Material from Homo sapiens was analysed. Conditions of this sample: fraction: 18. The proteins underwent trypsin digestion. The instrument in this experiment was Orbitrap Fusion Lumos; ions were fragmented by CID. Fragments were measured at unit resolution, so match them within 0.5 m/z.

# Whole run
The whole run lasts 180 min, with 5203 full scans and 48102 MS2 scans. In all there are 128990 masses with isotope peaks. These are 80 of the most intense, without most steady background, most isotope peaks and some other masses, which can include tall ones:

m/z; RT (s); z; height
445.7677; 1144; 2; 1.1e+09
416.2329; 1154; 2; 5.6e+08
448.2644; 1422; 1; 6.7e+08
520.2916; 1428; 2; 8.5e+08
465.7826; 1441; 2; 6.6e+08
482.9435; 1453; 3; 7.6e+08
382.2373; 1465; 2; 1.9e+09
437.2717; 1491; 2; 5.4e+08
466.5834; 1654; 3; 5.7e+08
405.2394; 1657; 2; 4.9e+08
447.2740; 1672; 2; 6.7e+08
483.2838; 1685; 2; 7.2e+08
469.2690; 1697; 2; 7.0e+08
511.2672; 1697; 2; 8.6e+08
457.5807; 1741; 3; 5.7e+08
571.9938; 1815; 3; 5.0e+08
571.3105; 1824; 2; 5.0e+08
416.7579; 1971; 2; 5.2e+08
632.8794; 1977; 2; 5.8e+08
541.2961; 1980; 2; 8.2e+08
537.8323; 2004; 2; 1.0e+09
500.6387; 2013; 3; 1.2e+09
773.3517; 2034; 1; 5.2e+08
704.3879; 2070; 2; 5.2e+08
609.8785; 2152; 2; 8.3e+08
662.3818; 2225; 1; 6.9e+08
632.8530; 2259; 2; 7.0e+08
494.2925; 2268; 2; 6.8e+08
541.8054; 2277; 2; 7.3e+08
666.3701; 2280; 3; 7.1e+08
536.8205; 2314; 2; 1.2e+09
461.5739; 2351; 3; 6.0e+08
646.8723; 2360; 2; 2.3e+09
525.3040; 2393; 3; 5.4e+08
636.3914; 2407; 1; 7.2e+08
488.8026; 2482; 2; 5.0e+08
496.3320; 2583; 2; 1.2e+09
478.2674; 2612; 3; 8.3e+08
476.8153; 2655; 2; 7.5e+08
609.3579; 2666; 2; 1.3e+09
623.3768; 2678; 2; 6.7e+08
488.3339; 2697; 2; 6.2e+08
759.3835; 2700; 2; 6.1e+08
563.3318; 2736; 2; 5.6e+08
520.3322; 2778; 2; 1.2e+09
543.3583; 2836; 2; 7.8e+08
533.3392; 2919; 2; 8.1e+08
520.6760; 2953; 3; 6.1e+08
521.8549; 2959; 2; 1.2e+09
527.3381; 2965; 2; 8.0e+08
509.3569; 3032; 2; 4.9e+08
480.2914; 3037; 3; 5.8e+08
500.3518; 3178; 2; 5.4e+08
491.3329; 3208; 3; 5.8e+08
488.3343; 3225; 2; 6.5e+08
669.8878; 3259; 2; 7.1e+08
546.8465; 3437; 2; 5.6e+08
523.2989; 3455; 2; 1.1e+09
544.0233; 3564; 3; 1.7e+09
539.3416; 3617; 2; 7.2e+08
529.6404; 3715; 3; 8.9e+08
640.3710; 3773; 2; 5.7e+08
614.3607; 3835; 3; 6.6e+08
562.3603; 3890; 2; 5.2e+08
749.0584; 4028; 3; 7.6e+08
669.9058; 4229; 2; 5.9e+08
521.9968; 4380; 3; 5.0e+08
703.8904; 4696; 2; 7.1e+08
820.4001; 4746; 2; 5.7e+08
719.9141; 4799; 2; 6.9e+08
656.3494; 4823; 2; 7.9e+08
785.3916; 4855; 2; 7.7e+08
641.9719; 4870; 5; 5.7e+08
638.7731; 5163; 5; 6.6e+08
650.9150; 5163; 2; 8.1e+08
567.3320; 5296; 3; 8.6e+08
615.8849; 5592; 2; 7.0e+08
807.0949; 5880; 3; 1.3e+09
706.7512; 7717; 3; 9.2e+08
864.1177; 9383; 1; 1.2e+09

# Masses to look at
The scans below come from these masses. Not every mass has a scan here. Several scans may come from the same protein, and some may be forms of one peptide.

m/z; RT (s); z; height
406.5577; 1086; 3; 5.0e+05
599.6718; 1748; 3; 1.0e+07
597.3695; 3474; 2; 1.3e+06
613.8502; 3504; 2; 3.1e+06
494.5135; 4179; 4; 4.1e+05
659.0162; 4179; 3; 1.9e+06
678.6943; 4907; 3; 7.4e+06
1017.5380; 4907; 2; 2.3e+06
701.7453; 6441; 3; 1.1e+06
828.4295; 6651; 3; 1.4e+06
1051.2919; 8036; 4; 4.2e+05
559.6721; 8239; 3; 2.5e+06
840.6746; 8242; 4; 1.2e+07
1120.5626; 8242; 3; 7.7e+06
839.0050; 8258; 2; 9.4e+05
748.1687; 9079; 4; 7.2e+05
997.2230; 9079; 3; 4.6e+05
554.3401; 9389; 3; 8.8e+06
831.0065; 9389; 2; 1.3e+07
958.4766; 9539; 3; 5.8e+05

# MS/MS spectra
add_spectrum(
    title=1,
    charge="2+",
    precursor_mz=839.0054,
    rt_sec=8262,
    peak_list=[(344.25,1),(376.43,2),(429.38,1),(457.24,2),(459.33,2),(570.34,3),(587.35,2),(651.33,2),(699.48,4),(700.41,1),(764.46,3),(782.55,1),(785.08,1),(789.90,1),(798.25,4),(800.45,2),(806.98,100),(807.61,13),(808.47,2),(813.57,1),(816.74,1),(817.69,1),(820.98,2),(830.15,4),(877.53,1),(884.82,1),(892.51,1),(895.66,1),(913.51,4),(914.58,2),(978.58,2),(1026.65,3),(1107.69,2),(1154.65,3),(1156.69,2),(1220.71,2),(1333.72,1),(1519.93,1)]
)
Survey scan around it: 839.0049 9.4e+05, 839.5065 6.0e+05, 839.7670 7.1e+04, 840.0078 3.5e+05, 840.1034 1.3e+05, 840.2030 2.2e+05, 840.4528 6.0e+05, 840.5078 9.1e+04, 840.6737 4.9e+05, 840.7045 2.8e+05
First choice: [+229.1629]-NILETLLQM[+15.9949]K[+229.1629]
Estimated probability: 99%
From: Small ribosomal subunit protein mS35 (MRPS35, P82673)
Fragment assignments: 344.25 b1+, 570.34 b3+, 651.33 y3+, 699.48 b4+, 700.41 b4+ isotope, 764.46 y4+, 800.45 b5+, 830.15 precursor-H2O++, 913.51 b6+, 914.58 b6+ isotope, 978.58 y6+, 1026.65 b7+, 1107.69 y7+, 1154.65 b8+, 1220.71 y8+

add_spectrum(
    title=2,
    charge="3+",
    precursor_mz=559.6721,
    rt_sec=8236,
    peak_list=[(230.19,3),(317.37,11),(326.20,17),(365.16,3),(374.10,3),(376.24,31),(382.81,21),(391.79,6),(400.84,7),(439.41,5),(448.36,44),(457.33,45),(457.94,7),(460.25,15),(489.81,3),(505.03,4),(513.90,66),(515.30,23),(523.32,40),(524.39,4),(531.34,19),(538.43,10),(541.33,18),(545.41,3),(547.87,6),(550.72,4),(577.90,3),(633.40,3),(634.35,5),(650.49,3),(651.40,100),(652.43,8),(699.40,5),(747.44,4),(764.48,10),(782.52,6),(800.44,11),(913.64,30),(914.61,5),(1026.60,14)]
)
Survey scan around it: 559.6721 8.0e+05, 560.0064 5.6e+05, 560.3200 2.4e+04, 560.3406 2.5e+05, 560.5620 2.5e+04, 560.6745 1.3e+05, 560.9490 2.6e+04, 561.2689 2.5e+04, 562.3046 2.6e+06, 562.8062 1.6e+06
The same neutral mass as scan 1, in a different charge state and at about the same time. Shared peaks include that scan's b4+, b5+, b6+, b7+, y3+ and y4+.
First choice: [+229.1629]-NILETLLQM[+15.9949]K[+229.1629]
Estimated probability: 99%
From: Small ribosomal subunit protein mS35 (MRPS35, P82673)
Fragment assignments: 326.20 y3++, 376.24 y1+, 382.81 y4++, 391.79 b5-H2O++, 400.84 b5++, 448.36 b6-H2O++, 457.33 b2+ or b6++, 489.81 y6++, 505.03 b7-H2O++, 513.90 b7++, 523.32 y2+, 524.39 y2+ isotope, 545.41 y7-H2O++, 577.90 b8++, 633.40 y3-H2O+, 634.35 y3-NH3+, 651.40 y3+, 652.43 y3+ isotope, 699.40 b4+, 747.44 y4-NH3+, 764.48 y4+, 782.52 b5-H2O+, 800.44 b5+, 913.64 b6+, 914.61 b6+ isotope, 1026.60 b7+

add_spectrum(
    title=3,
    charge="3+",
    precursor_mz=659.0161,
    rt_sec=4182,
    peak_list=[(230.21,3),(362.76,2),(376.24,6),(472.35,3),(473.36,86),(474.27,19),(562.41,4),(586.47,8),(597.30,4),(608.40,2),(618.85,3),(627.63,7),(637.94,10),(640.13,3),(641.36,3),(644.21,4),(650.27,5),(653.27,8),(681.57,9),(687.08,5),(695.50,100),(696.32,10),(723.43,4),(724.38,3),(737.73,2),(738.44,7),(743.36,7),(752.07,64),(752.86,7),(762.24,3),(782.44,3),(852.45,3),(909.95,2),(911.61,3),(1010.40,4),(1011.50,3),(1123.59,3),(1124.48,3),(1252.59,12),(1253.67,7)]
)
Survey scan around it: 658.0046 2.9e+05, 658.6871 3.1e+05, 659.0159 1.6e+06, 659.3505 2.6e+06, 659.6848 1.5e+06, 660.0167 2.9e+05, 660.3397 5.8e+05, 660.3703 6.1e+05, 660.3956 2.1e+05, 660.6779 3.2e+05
First choice: [+229.1629]-YMEENNLEHIPK[+229.1629]
Estimated probability: 99%
From: Oxysterol-binding protein-related protein 6 (OSBPL6, Q9BZF3)
Fragment assignments: 376.24 y1+, 473.36 y2+, 474.27 y2+ isotope, 562.41 b7++, 586.47 y3+, 597.30 y8++, 653.27 b3+, 695.50 b9++, 723.43 y4+, 752.07 b10++, 782.44 b4+, 852.45 y5+, 1010.40 b6+, 1011.50 b6+ isotope, 1123.59 b7+, 1124.48 b7+ isotope, 1252.59 b8+, 1253.67 b8+ isotope

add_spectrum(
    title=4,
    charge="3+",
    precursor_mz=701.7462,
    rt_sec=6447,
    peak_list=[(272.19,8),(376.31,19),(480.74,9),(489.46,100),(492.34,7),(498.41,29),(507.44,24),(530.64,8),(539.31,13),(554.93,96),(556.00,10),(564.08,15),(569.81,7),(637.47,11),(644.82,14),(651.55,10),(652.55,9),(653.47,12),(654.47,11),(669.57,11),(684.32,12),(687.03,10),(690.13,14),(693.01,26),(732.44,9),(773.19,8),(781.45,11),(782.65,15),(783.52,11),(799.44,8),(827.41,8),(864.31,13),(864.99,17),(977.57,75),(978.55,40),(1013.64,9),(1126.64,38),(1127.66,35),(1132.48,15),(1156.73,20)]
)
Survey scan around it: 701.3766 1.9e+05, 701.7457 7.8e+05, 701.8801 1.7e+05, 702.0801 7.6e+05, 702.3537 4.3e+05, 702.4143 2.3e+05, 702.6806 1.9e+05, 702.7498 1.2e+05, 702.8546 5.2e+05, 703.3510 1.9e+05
First choice: [+229.1629]-IGGVIQDTLPVQNYK[+229.1629]
Estimated probability: 99%
From: Spatacsin (SPG11, Q96JI7)
Fragment assignments: 376.31 y1+, 489.46 y6++, 498.41 b8-H2O++, 507.44 b8++, 539.31 y2+, 554.93 b9-H2O++, 564.08 b9++, 651.55 b5-H2O+, 653.47 y3+, 669.57 b5+, 781.45 y4+, 977.57 y6+, 978.55 y6+ isotope, 1013.64 b8+, 1126.64 b9+

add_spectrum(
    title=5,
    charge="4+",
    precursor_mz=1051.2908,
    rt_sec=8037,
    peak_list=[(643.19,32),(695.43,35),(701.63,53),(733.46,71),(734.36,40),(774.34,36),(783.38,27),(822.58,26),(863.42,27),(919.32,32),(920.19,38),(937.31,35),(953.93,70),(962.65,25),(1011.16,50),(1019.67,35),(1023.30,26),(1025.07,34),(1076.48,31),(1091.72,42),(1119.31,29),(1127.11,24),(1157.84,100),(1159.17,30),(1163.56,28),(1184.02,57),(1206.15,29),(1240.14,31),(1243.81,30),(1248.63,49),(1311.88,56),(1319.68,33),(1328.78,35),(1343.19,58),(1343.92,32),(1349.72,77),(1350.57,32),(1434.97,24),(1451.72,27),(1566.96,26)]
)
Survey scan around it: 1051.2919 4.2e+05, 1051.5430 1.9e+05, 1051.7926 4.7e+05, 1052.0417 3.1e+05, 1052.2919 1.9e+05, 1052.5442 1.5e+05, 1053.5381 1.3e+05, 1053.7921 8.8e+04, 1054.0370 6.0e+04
First choice: [+229.1629]-EDIQK[+229.1629]ETVYC[+57.0215]LNDDDETEVLK[+229.1629]EDIIQGFR
Estimated probability: 99%
From: X-ray repair cross-complementing protein 5 (XRCC5, P13010)
Fragment assignments: 701.63 b8++, 733.46 y6+, 734.36 y6+ isotope, 783.38 b9++ or y18-H2O+++, 863.42 b10++, 953.93 y14++, 1011.16 y15++, 1091.72 b14++, 1119.31 b22+++, 1163.56 y25+++, 1206.15 y26+++, 1243.81 y27+++, 1319.68 y20++, 1328.78 b18++, 1434.97 b20++

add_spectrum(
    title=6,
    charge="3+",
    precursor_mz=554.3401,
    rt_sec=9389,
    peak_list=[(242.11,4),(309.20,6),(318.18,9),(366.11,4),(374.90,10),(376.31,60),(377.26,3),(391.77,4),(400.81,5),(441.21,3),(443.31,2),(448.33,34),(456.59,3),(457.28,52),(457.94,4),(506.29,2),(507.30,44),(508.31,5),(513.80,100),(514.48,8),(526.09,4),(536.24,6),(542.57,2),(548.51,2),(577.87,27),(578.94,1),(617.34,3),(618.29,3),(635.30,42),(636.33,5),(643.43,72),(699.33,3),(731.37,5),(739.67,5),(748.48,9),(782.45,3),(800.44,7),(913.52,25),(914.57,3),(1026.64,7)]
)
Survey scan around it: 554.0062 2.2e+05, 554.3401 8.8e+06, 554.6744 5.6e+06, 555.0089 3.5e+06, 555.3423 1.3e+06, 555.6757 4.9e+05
Relative to scan 2, this peptide measures about 16.00 Da lighter. Recurring here: scan 2's b4+, b5+, b5++, b6+, b7+, b7++, b8++ and y1+. Shifted by that mass, divided by the ion's charge: scan 2's y2+ to 507.30, y3+ to 635.30, y3++ to 318.18, y4+ to 748.48, y4++ to 374.90.
First choice: [+229.1629]-NILETLLQMK[+229.1629]
Estimated probability: 99%
From: Small ribosomal subunit protein mS35 (MRPS35, P82673)
Fragment assignments: 318.18 y3++, 374.90 y4++, 376.31 y1+, 377.26 y1+ isotope, 391.77 b5-H2O++, 400.81 b5++, 448.33 b6-H2O++, 457.28 b2+ or b6++, 507.30 y2+, 508.31 y2+ isotope, 513.80 b7++, 577.87 b8++, 617.34 y3-H2O+, 618.29 y3-NH3+, 635.30 y3+, 636.33 y3+ isotope, 643.43 b9++, 699.33 b4+, 731.37 y4-NH3+, 748.48 y4+, 782.45 b5-H2O+, 800.44 b5+, 913.52 b6+, 914.57 b6+ isotope, 1026.64 b7+

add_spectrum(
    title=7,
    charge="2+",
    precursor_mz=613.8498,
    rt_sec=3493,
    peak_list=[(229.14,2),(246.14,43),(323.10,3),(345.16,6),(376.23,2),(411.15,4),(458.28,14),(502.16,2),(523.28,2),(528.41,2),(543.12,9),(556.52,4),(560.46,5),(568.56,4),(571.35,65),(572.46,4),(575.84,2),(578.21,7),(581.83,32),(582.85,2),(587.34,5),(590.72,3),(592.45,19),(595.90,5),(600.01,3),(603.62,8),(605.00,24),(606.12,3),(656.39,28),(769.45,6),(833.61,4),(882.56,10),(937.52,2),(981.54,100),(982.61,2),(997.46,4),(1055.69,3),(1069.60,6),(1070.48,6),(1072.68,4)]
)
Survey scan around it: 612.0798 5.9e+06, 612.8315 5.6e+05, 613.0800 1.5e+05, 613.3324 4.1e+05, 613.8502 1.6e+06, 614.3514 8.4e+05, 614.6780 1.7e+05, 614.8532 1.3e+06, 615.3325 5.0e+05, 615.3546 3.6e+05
First choice: [+229.1629]-DLLPPTDAR
Estimated probability: 99%
From: Oxysterol-binding protein-related protein 6 (OSBPL6, Q9BZF3)
Fragment assignments: 229.14 y2-NH3+, 246.14 y2+, 345.16 b1+, 458.28 b2+, 571.35 b3+, 572.46 b3+ isotope, 605.00 precursor-H2O++, 656.39 y6+, 769.45 y7+, 882.56 y8+, 981.54 b7+, 982.61 b7+ isotope

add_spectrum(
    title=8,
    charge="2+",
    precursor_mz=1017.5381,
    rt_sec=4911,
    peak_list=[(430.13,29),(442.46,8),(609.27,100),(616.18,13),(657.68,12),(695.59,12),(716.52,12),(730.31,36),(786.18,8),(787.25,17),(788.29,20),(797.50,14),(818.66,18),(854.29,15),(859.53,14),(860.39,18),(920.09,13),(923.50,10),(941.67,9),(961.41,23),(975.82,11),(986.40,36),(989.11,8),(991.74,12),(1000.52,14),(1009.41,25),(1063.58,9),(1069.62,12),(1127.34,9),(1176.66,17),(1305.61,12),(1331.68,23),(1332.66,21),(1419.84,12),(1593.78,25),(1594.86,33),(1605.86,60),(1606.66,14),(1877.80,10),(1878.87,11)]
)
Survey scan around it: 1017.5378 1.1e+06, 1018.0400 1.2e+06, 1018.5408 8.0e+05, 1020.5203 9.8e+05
First choice: [+42.0106]-ATLIYVDK[+229.1629]ENGEPGTR
Estimated probability: 99%
From: Securin (PTTG1, O95997)
Fragment assignments: 430.13 y4+, 609.27 y9++, 616.18 y6+, 730.31 y7+, 797.50 y12++, 818.66 b7+, 854.29 y13++, 859.53 y8+, 961.41 y15++, 1331.68 y10+, 1332.66 y10+ isotope, 1593.78 y12+

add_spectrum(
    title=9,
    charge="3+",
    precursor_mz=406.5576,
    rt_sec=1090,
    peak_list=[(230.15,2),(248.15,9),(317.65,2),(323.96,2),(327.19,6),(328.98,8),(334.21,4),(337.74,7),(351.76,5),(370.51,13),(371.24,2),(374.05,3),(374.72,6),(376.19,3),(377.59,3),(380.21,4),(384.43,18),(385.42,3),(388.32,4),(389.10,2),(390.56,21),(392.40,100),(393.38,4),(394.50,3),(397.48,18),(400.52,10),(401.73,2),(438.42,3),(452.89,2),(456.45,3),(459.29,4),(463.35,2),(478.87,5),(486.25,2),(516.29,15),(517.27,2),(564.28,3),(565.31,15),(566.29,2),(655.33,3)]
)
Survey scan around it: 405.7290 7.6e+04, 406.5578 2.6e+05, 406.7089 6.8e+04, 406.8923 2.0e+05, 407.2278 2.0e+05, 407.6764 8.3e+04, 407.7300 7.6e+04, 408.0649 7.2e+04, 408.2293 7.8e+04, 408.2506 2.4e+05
First choice: [+229.1629]-STFHGGQVR
Estimated probability: 95%
From: MAP/microtubule affinity-regulating kinase 4 (MARK4, Q96L34)
Fragment assignments: 230.15 y4++, 327.19 y6++, 459.29 y4+, 516.29 y5+, 517.27 y5+ isotope, 565.31 b3+, 566.29 b3+ isotope

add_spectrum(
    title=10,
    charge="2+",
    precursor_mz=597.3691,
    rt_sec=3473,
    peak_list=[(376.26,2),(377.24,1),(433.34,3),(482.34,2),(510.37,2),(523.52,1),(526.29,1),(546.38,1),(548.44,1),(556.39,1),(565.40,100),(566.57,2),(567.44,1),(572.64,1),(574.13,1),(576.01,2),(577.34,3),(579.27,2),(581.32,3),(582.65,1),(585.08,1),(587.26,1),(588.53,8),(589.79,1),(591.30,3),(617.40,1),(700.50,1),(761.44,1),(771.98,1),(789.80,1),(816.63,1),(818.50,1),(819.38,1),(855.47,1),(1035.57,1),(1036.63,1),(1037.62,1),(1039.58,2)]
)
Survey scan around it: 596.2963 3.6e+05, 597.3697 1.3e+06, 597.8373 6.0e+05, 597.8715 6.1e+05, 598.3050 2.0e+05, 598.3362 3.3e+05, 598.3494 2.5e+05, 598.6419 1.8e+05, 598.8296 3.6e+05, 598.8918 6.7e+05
First choice: [+229.1629]-SLM[+15.9949]AIGK[+229.1629]
Estimated probability: 90%
From: Phosphatidylinositol 4-kinase beta (PI4KB, Q9UBF8)
Fragment assignments: 376.26 y1+, 433.34 y2+, 577.34 b3+, 588.53 precursor-H2O++

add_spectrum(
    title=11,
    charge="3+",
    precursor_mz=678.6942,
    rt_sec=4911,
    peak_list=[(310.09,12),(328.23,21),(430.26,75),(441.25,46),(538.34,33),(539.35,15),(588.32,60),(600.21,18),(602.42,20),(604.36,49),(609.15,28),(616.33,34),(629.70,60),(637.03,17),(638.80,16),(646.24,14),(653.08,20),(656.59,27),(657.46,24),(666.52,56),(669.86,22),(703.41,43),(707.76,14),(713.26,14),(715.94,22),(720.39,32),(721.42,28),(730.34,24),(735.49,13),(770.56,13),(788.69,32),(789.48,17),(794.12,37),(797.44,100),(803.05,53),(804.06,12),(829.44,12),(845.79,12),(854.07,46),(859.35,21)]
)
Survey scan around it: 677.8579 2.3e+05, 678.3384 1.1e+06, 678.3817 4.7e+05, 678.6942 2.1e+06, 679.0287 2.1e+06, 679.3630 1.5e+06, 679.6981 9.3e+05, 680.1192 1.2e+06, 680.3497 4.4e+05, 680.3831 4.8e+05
Same neutral mass as scan 8, in a different charge state and at about the same time. Recurring here: scan 8's y4+, y6+, y7+, y8+, y9++, y12++ and y13++.
First choice: [+42.0106]-ATLIYVDK[+229.1629]ENGEPGTR
Estimated probability: 99%
From: Securin (PTTG1, O95997)
Fragment assignments: 328.23 b3+, 430.26 y4+, 441.25 b4+, 588.32 b8++, 604.36 b5+, 609.15 y9++, 616.33 y6+, 653.08 b9++, 666.52 y10++, 703.41 b6+, 715.94 y11++, 730.34 y7+, 794.12 b12-H2O++, 797.44 y12++, 803.05 b12++, 854.07 y13++, 859.35 y8+

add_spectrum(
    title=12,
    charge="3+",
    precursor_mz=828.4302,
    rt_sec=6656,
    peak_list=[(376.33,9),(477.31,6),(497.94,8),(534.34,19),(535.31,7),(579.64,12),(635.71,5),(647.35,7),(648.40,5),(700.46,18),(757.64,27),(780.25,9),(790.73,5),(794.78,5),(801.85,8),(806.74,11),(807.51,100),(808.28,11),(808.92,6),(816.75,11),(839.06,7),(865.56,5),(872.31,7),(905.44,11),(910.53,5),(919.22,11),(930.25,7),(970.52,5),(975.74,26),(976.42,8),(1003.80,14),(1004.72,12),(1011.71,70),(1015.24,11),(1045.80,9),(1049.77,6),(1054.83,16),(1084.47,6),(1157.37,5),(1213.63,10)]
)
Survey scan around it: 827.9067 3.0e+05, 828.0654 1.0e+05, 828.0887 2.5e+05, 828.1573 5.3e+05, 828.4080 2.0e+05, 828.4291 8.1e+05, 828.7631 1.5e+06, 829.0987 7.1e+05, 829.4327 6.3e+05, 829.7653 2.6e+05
First choice: [+229.1629]-QLHWAEYIENYC[+57.0215]LGTK[+229.1629]
Estimated probability: 99%
From: Fatty acyl-CoA reductase 1 (FAR1, Q8WVX9)
Fragment assignments: 376.33 y1+, 477.31 y2+, 497.94 b6++, 534.34 y3+, 535.31 y3+ isotope, 579.64 b7++, 647.35 y4+, 700.46 b9++, 757.64 b10++, 807.51 y5+, 839.06 b11++, 865.56 b5+, 919.22 b12++, 970.52 y6+, 975.74 b13++, 976.42 b6-H2O+, 1003.80 b14++, 1045.80 b15-H2O++, 1054.83 b15++ or y15-H2O++, 1084.47 y7+, 1213.63 y8+

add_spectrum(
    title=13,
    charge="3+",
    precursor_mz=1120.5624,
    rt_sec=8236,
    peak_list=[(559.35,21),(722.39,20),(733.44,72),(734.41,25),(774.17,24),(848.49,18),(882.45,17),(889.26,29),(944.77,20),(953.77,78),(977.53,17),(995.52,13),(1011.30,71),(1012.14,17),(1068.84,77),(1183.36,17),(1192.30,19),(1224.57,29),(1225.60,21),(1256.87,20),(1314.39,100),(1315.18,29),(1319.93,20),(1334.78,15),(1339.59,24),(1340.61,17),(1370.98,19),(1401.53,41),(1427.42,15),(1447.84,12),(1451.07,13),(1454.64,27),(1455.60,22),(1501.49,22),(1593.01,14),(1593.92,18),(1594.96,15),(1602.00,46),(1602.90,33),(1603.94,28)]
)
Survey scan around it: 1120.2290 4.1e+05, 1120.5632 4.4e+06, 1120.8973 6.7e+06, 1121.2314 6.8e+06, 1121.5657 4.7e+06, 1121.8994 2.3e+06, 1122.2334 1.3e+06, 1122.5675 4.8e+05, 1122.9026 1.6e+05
Against scan 5, this peptide measures about 842.47 Da lighter. Recurring here: that scan's y6+, y14++, y15++ and y20++.
First choice: [+229.1629]-ETVYC[+57.0215]LNDDDETEVLK[+229.1629]EDIIQGFR
Estimated probability: 99%
From: X-ray repair cross-complementing protein 5 (XRCC5, P13010)
Fragment assignments: 559.35 b3+, 722.39 b4+, 733.44 y6+, 734.41 y6+ isotope, 774.17 y11++, 848.49 y7+, 882.45 b5+, 889.26 y13++, 944.77 y14-H2O++, 953.77 y14++, 977.53 y8+, 995.52 b6+, 1011.30 y15++, 1068.84 y16++, 1183.36 y18++ or b16-H2O++, 1192.30 b16++, 1224.57 b8+, 1225.60 b8+ isotope, 1256.87 b17++, 1314.39 b18++, 1319.93 y20++, 1334.78 y9+, 1339.59 b9+, 1340.61 b9+ isotope, 1370.98 b19++, 1401.53 y21++, 1427.42 b20++, 1447.84 y10+, 1451.07 y22++, 1454.64 b10+, 1455.60 b10+ isotope, 1501.49 y23++

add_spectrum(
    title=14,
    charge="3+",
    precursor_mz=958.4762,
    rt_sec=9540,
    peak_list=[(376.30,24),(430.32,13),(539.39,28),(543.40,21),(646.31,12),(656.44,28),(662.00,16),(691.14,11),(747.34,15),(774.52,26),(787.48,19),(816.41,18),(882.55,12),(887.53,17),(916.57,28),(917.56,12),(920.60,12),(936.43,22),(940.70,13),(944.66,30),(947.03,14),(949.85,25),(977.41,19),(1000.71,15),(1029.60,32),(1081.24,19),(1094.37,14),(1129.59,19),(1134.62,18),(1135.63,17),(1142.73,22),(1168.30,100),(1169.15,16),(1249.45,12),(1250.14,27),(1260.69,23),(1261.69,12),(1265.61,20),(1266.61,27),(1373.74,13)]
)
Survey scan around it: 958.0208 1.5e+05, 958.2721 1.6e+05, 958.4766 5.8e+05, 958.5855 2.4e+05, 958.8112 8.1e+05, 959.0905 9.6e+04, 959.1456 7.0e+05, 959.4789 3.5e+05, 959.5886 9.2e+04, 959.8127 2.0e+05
First choice: [+229.1629]-LTTEFVDVMGGLDGDMFNYYK[+229.1629]
Estimated probability: 90%
From: Phosphatidylinositol 4-kinase beta (PI4KB, Q9UBF8)
Fragment assignments: 376.30 y1+, 539.39 y2+, 656.44 b4-H2O+, 662.00 b10++, 816.41 y4+, 920.60 b6+, 947.03 b16-H2O++, 977.41 y15++, 1029.60 b17++, 1134.62 b8+, 1135.63 b8+ isotope, 1168.30 b19++, 1265.61 b9+, 1266.61 y8+

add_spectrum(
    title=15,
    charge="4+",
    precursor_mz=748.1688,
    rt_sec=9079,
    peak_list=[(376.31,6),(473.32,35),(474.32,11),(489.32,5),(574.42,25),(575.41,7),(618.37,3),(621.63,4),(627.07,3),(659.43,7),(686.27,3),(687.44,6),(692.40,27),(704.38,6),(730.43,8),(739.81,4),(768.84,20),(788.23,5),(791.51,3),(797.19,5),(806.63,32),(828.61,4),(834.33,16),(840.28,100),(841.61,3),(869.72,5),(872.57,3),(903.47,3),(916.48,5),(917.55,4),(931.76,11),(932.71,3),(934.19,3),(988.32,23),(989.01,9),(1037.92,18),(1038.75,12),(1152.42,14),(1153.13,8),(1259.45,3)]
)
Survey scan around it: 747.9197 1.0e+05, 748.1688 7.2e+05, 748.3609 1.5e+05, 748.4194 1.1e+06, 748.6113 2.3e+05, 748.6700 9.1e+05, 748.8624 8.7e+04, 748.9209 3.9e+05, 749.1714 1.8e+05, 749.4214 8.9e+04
First choice: [+229.1629]-K[+229.1629]LIDSLEWMDDGLVNDITPK[+229.1629]
Estimated probability: 90%
From: Fatty acyl-CoA reductase 1 (FAR1, Q8WVX9)
Fragment assignments: 376.31 y1+, 473.32 y2+, 474.32 y2+ isotope, 574.42 y3+, 575.41 y3+ isotope, 687.44 y4+, 903.47 b11++, 916.48 y6+, 917.55 y6+ isotope, 931.76 b12++ or y14++, 988.32 b13++ or y15++, 1037.92 b14++, 1152.42 b16++, 1259.45 b18++

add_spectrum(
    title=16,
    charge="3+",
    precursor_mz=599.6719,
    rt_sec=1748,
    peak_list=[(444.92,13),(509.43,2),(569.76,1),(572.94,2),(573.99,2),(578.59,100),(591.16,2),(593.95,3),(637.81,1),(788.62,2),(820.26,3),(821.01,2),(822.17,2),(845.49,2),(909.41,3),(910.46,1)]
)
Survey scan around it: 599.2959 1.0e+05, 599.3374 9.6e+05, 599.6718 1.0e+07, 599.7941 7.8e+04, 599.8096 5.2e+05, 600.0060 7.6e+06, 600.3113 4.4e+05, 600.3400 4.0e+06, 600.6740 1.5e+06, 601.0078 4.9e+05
First choice: [+229.1629]-SK[+229.1629]VDEEQM[+15.9949]K[+229.1629]
Estimated probability: 75%
From: X-ray repair cross-complementing protein 5 (XRCC5, P13010), if the peptide is right
Fragment assignments: 444.92 b4++, 593.95 precursor-H2O+++, 909.41 y5+, 910.46 y5+ isotope

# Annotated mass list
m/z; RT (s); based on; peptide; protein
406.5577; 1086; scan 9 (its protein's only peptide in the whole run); [+229.1629]-STFHGGQVR; MARK4 (rests on one peptide)
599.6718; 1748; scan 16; [+229.1629]-SK[+229.1629]VDEEQM[+15.9949]K[+229.1629] (uncertain); XRCC5, if the peptide is right
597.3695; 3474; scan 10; [+229.1629]-SLM[+15.9949]AIGK[+229.1629]; PI4KB
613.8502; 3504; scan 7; [+229.1629]-DLLPPTDAR; OSBPL6
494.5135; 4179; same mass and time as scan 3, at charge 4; [+229.1629]-YMEENNLEHIPK[+229.1629]; OSBPL6
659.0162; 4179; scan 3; [+229.1629]-YMEENNLEHIPK[+229.1629]; OSBPL6
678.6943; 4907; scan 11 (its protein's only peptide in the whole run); [+42.0106]-ATLIYVDK[+229.1629]ENGEPGTR; PTTG1 (rests on one peptide)
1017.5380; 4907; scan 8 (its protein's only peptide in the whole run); [+42.0106]-ATLIYVDK[+229.1629]ENGEPGTR; PTTG1 (rests on one peptide)
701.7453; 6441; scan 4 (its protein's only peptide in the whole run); [+229.1629]-IGGVIQDTLPVQNYK[+229.1629]; SPG11 (rests on one peptide)
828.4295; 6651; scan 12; [+229.1629]-QLHWAEYIENYC[+57.0215]LGTK[+229.1629]; FAR1
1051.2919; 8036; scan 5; [+229.1629]-EDIQK[+229.1629]ETVYC[+57.0215]LNDDDETEVLK[+229.1629]EDIIQGFR; XRCC5
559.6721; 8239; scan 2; [+229.1629]-NILETLLQM[+15.9949]K[+229.1629]; MRPS35
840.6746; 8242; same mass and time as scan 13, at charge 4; [+229.1629]-ETVYC[+57.0215]LNDDDETEVLK[+229.1629]EDIIQGFR; XRCC5
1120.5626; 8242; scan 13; [+229.1629]-ETVYC[+57.0215]LNDDDETEVLK[+229.1629]EDIIQGFR; XRCC5
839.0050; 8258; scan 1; [+229.1629]-NILETLLQM[+15.9949]K[+229.1629]; MRPS35
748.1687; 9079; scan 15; [+229.1629]-K[+229.1629]LIDSLEWMDDGLVNDITPK[+229.1629]; FAR1
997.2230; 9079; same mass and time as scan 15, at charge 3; [+229.1629]-K[+229.1629]LIDSLEWMDDGLVNDITPK[+229.1629]; FAR1
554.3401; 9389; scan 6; [+229.1629]-NILETLLQMK[+229.1629]; MRPS35
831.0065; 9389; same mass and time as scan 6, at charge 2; [+229.1629]-NILETLLQMK[+229.1629]; MRPS35
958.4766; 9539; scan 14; [+229.1629]-LTTEFVDVMGGLDGDMFNYYK[+229.1629]; PI4KB

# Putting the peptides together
- Scans 3 and 7: 2 peptides of Oxysterol-binding protein-related protein 6 (OSBPL6, Q9BZF3). These scans cover residues 844-852 and 885-896 of its 934 residues.
- Scans 5 and 13: 2 peptides of X-ray repair cross-complementing protein 5 (XRCC5, P13010). These scans cover residues 287-315 of its 732 residues. Scan 16 may belong here too.
- Scans 10 and 14: 2 peptides of Phosphatidylinositol 4-kinase beta (PI4KB, Q9UBF8). These scans cover residues 331-337 and 710-730 of its 816 residues.
- Scans 12 and 15: 2 peptides of Fatty acyl-CoA reductase 1 (FAR1, Q8WVX9). These scans cover residues 176-195 and 427-442 of its 515 residues.